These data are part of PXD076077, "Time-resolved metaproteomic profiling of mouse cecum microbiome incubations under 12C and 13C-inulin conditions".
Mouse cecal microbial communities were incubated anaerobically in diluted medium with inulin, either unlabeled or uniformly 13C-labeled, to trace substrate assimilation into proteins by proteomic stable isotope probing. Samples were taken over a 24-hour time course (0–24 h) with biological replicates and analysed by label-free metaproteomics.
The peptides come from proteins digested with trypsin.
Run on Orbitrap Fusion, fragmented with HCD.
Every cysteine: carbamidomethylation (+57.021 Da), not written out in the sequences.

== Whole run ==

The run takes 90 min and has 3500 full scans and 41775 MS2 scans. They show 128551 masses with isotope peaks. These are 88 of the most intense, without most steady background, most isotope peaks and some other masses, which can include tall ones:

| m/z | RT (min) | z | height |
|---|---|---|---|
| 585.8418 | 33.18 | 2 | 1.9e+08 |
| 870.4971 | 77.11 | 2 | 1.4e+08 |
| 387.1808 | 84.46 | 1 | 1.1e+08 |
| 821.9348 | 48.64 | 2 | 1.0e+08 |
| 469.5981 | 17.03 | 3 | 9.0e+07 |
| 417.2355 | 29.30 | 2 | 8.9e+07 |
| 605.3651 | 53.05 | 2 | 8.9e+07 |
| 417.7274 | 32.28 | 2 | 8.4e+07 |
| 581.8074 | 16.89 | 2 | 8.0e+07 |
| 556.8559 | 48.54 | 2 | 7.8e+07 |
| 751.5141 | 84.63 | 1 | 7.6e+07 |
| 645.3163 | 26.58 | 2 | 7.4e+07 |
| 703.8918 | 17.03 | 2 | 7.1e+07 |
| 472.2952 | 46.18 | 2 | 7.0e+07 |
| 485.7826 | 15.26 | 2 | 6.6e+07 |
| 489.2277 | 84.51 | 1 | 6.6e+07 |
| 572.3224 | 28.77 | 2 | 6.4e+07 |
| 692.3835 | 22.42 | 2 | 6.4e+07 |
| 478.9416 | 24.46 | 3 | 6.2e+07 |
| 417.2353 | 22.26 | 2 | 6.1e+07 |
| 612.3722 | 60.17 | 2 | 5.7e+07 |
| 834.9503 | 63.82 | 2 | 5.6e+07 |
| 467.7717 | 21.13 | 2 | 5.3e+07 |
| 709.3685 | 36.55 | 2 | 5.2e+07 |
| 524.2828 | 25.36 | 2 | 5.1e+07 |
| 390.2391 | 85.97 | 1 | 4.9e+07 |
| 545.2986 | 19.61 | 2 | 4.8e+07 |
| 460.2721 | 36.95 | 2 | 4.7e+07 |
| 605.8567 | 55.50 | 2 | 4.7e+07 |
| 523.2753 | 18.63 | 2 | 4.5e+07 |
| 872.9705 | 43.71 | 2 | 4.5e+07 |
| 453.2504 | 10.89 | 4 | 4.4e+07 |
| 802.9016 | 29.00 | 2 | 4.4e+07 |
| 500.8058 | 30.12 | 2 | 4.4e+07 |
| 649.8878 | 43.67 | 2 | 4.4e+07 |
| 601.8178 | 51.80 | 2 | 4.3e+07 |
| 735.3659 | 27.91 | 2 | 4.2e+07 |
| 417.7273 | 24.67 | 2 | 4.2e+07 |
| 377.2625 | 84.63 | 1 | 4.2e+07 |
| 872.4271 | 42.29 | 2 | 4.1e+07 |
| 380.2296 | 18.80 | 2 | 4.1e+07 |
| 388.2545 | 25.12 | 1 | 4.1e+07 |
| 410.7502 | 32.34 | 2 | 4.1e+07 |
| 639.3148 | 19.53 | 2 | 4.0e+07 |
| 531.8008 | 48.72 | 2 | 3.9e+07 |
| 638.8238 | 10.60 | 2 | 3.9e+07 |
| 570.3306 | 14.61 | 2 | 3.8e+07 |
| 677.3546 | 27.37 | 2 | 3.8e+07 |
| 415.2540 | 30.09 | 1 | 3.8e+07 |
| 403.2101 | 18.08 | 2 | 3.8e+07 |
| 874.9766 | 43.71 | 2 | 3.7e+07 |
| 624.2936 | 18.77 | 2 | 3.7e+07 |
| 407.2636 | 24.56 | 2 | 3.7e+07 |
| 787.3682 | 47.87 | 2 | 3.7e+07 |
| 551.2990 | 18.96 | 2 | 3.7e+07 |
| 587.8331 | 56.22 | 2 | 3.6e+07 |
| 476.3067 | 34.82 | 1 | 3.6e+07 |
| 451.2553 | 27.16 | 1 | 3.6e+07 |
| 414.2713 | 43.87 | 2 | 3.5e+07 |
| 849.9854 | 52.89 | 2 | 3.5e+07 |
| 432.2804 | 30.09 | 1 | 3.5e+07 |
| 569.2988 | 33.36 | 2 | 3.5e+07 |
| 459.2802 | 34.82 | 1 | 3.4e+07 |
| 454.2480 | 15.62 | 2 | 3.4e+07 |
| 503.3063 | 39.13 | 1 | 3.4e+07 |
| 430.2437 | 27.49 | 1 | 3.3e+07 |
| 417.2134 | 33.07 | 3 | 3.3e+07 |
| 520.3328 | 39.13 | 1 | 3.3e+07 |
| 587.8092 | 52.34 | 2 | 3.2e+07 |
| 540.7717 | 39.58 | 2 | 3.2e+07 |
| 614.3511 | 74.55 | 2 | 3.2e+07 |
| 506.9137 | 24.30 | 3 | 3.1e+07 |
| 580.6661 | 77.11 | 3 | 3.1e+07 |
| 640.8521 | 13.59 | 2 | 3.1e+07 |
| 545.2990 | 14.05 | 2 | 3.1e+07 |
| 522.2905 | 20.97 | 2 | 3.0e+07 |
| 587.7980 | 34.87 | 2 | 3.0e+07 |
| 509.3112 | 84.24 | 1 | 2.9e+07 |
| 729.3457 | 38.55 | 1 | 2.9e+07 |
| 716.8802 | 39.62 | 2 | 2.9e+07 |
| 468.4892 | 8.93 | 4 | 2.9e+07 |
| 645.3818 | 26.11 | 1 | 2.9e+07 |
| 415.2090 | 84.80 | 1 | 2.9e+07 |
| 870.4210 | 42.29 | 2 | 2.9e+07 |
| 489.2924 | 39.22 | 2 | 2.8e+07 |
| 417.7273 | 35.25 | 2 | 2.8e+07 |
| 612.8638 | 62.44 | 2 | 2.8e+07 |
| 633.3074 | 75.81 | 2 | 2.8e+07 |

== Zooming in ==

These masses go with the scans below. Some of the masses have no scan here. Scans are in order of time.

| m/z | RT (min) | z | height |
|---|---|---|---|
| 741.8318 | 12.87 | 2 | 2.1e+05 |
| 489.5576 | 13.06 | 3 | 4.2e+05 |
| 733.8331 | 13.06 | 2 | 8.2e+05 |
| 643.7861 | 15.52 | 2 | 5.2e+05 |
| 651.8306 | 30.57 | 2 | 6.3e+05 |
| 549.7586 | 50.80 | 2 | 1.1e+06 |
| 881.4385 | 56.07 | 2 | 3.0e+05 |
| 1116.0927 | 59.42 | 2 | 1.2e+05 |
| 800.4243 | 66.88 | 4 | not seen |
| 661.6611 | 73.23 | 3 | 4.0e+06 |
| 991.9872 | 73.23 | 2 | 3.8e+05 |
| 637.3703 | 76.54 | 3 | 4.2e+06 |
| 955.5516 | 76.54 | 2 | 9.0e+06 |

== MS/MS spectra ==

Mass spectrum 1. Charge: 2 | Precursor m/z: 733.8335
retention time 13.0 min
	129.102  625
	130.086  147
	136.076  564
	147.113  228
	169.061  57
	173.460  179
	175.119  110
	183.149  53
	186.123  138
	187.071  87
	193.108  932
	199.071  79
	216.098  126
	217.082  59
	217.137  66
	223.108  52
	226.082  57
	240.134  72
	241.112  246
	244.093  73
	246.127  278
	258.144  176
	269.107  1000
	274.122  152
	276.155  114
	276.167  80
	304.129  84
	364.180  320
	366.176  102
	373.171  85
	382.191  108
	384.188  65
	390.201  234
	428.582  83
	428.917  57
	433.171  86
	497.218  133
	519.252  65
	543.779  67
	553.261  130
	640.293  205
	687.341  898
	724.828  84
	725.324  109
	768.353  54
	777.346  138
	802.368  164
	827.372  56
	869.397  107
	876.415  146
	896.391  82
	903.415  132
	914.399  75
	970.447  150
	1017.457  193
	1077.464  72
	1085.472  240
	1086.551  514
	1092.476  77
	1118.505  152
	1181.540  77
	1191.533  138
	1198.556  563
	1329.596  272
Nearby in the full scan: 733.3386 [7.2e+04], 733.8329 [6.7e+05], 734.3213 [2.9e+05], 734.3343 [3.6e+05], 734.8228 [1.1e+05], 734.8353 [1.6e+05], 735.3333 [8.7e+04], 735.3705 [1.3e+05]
Peptide: HMLDTTQSYNEK
P(correct): 99%
Matched peaks:
ion	m/z
y1-H2O	129.102
y1-NH3	130.086
imm Y	136.076
y1	147.113
DT-H2O internal	199.071
QS internal	216.098
DT internal	217.082
NE-H2O internal	226.082
a2	241.112
NE internal	244.093
y2-H2O	258.144
b2	269.107
y2	276.155
b3-H2O	364.180
y3-NH3	373.171
b3	382.191
y3	390.201
b4	497.218
y4	553.261
y5	640.293
precursor-H2O 2+	724.828
precursor-NH3 2+	725.324
y6	768.353
b7	827.372
y7	869.397
b8-H2O	896.391
b8	914.399
y8	970.447
b9	1077.464
y9	1085.472
y10-NH3	1181.540
y10	1198.556
y11	1329.596

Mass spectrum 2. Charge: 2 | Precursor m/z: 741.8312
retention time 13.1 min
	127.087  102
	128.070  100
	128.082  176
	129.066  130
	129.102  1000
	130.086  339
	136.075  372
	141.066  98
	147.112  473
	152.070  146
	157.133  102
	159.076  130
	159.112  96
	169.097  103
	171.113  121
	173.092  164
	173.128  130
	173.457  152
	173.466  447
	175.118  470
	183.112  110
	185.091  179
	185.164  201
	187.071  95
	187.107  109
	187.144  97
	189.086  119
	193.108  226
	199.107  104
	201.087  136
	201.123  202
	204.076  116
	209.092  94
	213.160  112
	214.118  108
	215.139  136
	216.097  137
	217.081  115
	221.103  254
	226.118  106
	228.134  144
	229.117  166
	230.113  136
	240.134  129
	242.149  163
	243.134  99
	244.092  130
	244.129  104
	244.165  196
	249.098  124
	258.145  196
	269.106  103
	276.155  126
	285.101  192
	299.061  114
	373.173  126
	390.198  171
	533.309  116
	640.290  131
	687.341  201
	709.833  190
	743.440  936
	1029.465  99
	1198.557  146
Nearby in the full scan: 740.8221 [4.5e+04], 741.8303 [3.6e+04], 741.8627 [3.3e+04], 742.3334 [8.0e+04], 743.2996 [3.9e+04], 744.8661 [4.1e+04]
Relative to scan 1, the neutral mass is about 16.00 Da heavier. The peaks in common include scan 1's y1, y2, y3, y5 and y10. Shifted by that mass: scan 1's b2 to 285.101.
Peptide: HM[Oxidation]LDTTQSYNEK
P(correct): 90%
Matched peaks:
ion	m/z
y1-H2O	129.102
y1-NH3	130.086
imm Y	136.075
y1	147.112
b2-CH4SO	221.103
y2-H2O	258.145
y2	276.155
b2	285.101
y3-NH3	373.173
y3	390.198
y5	640.290
precursor-CH4SO 2+	709.833
b9-CH4SO	1029.465
y10	1198.557

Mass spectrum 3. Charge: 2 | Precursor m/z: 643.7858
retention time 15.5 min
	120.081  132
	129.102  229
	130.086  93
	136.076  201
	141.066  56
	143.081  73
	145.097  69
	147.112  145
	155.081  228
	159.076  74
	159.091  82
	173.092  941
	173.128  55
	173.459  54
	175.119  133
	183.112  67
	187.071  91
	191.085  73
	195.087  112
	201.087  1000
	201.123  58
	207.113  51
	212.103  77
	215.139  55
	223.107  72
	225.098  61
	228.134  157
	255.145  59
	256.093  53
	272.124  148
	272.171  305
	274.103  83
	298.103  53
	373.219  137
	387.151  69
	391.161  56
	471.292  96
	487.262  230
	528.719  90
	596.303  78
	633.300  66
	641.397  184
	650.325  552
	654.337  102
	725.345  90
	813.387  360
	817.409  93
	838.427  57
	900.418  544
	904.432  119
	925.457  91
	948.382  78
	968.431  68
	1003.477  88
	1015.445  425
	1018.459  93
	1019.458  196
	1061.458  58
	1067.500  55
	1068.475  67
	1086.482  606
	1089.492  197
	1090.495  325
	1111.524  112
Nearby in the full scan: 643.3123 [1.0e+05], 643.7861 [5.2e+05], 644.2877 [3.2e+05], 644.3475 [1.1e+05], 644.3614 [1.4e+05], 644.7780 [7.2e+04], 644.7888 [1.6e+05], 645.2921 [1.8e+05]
Peptide: AEADSYYNTPR
P(correct): 99%
Matched peaks:
ion	m/z
imm Y	136.076
AD-CO internal	159.076
a2	173.092
y1	175.119
AD internal	187.071
b2	201.087
y2-NH3	255.145
ADS-H2O internal	256.093
b3	272.124
y2	272.171
ADS internal	274.103
y3	373.219
b4	387.151
y4	487.262
y5-NH3	633.300
y5	650.325
y6	813.387
y7	900.418
y8	1015.445
y9-H2O	1068.475
y9	1086.482

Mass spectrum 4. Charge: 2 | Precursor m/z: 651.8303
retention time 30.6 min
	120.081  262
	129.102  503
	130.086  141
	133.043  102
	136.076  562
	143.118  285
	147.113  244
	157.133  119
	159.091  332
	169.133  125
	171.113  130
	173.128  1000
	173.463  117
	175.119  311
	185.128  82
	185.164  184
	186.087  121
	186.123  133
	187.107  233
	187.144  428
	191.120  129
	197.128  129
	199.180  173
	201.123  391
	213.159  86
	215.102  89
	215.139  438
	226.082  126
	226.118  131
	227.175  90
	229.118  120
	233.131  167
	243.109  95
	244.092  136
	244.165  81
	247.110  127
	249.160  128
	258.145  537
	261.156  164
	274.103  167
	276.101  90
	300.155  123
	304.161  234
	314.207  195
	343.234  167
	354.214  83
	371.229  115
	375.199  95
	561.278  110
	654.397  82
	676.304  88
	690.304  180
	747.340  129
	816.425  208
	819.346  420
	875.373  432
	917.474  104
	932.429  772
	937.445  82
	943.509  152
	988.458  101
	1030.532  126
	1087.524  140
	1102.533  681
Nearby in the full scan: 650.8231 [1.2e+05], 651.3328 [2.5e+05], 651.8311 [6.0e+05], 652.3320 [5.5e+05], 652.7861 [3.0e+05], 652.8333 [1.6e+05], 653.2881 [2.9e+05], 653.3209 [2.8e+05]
Peptide: SIGIIEQEEER
P(correct): 99%
Matched peaks:
ion	m/z
a2	173.128
y1	175.119
b2	201.123
b3	258.145
y2	304.161
a4	343.234
b4	371.229
y5	690.304
y6	819.346
y7	932.429
y9	1102.533

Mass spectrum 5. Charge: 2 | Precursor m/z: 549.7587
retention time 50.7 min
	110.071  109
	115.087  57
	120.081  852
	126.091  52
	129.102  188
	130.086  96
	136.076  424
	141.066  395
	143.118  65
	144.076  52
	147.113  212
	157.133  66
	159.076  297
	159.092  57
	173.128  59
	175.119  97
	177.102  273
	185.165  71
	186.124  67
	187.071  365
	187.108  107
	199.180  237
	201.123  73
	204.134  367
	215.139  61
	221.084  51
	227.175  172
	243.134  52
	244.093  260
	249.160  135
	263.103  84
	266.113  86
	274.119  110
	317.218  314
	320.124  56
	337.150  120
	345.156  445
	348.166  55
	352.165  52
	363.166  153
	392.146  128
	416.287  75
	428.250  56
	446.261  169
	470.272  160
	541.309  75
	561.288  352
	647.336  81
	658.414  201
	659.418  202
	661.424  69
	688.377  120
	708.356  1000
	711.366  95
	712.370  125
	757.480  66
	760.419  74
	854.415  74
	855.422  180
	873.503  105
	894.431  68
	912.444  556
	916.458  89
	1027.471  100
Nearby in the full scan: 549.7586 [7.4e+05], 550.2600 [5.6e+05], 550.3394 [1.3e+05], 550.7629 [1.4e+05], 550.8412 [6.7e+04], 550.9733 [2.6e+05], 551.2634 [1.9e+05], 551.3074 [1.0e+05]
Peptide: ADGFFDELGK
P(correct): 99%
Matched peaks:
ion	m/z
imm F	120.081
y1-H2O	129.102
y1-NH3	130.086
y1	147.113
a2	159.076
y2-H2O	186.124
b2	187.071
y2-NH3	187.108
y2	204.134
EL-CO internal	215.139
EL internal	243.134
b3	244.093
FD internal	263.103
y3	317.218
DGF internal	320.124
GFF internal	352.165
FDE internal	392.146
y4-H2O	428.250
y4	446.261
y5	561.288
y6	708.356
y7	855.422
y8-H2O	894.431
y8	912.444
y9	1027.471

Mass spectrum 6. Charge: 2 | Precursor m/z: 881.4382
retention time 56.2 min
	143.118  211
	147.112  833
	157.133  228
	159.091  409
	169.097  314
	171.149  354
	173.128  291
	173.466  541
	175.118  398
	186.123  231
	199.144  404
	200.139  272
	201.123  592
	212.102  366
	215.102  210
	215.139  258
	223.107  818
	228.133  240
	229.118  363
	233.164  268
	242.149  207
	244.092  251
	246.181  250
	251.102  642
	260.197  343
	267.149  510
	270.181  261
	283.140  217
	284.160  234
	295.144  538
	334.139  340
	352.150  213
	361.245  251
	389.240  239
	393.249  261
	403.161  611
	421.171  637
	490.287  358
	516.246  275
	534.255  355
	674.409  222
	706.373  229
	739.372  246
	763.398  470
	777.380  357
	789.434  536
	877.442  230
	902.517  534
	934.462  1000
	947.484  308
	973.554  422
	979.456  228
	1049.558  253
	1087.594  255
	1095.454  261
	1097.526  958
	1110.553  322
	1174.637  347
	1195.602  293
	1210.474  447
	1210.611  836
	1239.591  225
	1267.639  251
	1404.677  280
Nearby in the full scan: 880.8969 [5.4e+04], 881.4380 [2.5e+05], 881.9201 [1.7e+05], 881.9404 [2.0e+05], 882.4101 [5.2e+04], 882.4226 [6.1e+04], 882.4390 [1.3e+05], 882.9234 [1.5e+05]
Peptide: SYTSILYGNGPGYELK
P(correct): 99%
Matched peaks:
ion	m/z
y1	147.112
GPG internal	212.102
a2	223.107
b2	251.102
y2	260.197
b3-H2O	334.139
b3	352.150
y3	389.240
b4-H2O	421.171
b5-H2O	534.255
y6	706.373
y7	763.398
y8	877.442
y9	934.462
y10	1097.526
y11	1210.611

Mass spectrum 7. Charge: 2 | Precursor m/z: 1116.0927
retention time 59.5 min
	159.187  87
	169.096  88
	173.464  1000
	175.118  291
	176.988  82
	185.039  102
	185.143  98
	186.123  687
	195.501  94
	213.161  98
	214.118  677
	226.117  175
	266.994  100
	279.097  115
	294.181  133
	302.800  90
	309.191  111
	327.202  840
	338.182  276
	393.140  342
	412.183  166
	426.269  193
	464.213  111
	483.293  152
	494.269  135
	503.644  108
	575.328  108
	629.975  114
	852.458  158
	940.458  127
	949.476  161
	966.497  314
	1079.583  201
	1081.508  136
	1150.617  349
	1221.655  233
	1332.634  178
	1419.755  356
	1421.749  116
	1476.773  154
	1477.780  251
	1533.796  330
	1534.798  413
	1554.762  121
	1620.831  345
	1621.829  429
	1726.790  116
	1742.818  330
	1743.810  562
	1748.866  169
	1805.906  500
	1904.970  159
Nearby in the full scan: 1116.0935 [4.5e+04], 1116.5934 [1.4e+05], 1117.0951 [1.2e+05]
Peptide: NVIVGQSGGPTAAINSSLAGVYR
P(correct): 99%
Matched peaks:
ion	m/z
y1	175.118
a2	186.123
VI internal	213.161
b2	214.118
b3-H2O	309.191
b3	327.202
y2	338.182
b4	426.269
b5	483.293
y4	494.269
y8	852.458
y9-NH3	949.476
y9	966.497
y10	1079.583
y11	1150.617
y12	1221.655
y14	1419.755
y15	1476.773
y15 iso1	1477.780
y16	1533.796
y16 iso1	1534.798
y17	1620.831
y17 iso1	1621.829
y19	1805.906
y20	1904.970

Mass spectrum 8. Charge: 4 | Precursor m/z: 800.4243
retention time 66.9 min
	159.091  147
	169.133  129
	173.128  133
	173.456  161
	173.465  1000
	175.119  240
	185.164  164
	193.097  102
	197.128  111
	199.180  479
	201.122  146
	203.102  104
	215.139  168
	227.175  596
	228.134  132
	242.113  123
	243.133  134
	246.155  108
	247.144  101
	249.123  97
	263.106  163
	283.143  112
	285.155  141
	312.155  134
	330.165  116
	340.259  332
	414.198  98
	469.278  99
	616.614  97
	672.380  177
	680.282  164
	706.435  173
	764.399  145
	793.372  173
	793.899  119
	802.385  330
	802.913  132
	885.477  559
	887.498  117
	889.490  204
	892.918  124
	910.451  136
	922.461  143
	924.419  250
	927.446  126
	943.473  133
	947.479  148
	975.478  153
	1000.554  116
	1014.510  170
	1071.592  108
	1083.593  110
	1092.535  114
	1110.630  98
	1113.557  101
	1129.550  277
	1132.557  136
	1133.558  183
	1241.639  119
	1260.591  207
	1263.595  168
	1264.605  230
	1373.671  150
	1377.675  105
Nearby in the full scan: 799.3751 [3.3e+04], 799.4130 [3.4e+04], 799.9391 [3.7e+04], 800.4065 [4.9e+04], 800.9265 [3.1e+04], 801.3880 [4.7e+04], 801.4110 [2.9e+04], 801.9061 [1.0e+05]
Peptide: no peptide assigned

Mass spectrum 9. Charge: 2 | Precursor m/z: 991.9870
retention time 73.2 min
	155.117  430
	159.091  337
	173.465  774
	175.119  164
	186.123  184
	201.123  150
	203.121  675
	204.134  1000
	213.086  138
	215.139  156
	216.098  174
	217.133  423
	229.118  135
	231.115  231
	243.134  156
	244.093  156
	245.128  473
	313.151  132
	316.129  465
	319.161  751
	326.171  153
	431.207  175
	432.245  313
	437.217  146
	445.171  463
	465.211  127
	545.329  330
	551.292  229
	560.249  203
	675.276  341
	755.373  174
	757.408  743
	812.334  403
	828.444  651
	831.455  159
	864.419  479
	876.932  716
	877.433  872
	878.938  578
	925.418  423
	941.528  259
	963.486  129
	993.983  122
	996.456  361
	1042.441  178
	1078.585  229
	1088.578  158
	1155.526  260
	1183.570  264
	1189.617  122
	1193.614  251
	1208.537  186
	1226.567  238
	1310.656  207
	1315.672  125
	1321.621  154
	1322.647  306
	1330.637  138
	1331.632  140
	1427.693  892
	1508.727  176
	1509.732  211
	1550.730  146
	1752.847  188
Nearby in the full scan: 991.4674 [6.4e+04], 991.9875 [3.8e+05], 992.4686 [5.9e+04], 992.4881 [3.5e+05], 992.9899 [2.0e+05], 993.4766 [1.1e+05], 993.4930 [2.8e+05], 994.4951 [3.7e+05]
Peptide: VMPFWEDHIAPDLLDGK
P(correct): 99%
Matched peaks:
ion	m/z
imm W	159.091
y2-H2O	186.123
a2	203.121
y2	204.134
b2	231.115
y3	319.161
PDL internal	326.171
PFW internal	431.207
y4	432.245
DHIA internal	437.217
y5	545.329
PFWE internal	560.249
PFWED internal	675.276
y7	757.408
PFWEDH internal	812.334
y8	828.444
y15 2+	876.932
y15 2+ iso1	877.433
y9	941.528
b8	1042.441
y10	1078.585
b9	1155.526
y11	1193.614
b10	1226.567
y12	1322.647
y13	1508.727
y13 iso1	1509.732
y15	1752.847

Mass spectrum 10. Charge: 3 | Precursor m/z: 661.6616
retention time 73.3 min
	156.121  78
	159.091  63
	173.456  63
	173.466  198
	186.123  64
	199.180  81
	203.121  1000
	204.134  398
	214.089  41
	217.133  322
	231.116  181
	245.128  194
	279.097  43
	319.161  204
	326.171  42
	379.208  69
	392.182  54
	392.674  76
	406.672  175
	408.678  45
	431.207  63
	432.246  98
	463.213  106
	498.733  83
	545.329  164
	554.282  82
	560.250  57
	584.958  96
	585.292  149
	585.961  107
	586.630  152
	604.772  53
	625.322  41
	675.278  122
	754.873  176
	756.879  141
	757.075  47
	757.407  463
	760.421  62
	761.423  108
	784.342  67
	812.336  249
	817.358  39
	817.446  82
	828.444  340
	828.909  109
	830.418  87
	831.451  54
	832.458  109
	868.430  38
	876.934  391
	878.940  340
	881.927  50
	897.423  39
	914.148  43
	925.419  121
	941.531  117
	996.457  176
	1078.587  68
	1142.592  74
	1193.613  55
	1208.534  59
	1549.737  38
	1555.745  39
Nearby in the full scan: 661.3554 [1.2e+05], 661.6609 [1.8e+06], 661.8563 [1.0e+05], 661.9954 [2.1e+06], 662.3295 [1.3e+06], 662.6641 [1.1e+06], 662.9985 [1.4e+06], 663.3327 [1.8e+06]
The same neutral mass as scan 9, at another charge and at about the same time. The peaks in common include that scan's y4, y5, y7, y8, y9, y10, y11 and y15 2+.
Peptide: VMPFWEDHIAPDLLDGK
P(correct): 99%
Matched peaks:
ion	m/z
imm W	159.091
y2-H2O	186.123
a2	203.121
y2	204.134
PF-CO internal	217.133
b2	231.116
PF internal	245.128
y3	319.161
PDL internal	326.171
y7 2+	379.208
PFW internal	431.207
y4	432.246
y5	545.329
PDLLD internal	554.282
PFWE internal	560.250
y15 3+	584.958
y15 3+ iso1	585.292
PFWED internal	675.278
y13 2+	754.873
y7	757.407
PFWEDH internal	812.336
y8	828.444
y15 2+	876.934
y9	941.531
y10	1078.587
y11	1193.613

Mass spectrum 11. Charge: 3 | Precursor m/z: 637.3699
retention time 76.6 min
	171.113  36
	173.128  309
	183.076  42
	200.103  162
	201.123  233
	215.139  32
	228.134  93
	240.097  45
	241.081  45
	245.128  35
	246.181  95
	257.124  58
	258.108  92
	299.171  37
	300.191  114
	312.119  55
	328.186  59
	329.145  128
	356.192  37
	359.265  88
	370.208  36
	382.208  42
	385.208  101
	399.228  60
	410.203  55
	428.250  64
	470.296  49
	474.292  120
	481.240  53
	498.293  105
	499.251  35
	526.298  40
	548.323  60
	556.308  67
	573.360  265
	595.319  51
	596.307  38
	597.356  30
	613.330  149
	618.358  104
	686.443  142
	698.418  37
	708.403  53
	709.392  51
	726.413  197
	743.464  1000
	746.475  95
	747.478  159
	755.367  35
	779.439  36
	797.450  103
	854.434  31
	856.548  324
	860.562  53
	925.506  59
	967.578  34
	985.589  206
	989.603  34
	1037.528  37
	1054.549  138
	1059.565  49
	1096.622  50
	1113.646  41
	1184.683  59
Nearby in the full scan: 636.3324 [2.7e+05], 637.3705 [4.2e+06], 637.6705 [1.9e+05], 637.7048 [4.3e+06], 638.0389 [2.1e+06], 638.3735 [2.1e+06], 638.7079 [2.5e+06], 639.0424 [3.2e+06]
Peptide: SLVQQGIAQELGIVDIVK
P(correct): 99%
Matched peaks:
ion	m/z
GI internal	171.113
a2	173.128
AQ internal	200.103
b2	201.123
VQ internal	228.134
QE-H2O internal	240.097
y2	246.181
QQ internal	257.124
QE internal	258.108
QGI internal	299.171
b3	300.191
IVD internal	328.186
AQE internal	329.145
VQQ internal	356.192
y3	359.265
QGIA internal	370.208
GIVD internal	385.208
b4	428.250
y4	474.292
y10-H2O 2+	548.323
b5	556.308
y5	573.360
b6-H2O	595.319
b6-NH3	596.307
b6	613.330
y6	686.443
a7	698.418
b7-H2O	708.403
b7-NH3	709.392
b7	726.413
y7	743.464
b8-H2O	779.439
b8	797.450
y8	856.548
b9	925.506
y9-H2O	967.578
y9	985.589
b10-NH3	1037.528
b10	1054.549
y10-NH3	1096.622
y10	1113.646
y11	1184.683

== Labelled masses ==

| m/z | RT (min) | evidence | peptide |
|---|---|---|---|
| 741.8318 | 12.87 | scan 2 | HM[Oxidation]LDTTQSYNEK |
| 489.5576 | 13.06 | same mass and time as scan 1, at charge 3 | HMLDTTQSYNEK |
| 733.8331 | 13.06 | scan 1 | HMLDTTQSYNEK |
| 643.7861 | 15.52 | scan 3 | AEADSYYNTPR |
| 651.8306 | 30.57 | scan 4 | SIGIIEQEEER |
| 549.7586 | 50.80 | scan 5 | ADGFFDELGK |
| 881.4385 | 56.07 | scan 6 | SYTSILYGNGPGYELK |
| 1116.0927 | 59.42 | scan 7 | NVIVGQSGGPTAAINSSLAGVYR |
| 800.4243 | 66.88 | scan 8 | no label |
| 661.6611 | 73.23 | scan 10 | VMPFWEDHIAPDLLDGK |
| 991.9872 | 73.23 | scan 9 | VMPFWEDHIAPDLLDGK |
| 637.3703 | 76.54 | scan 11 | SLVQQGIAQELGIVDIVK |
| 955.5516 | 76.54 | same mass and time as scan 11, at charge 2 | SLVQQGIAQELGIVDIVK |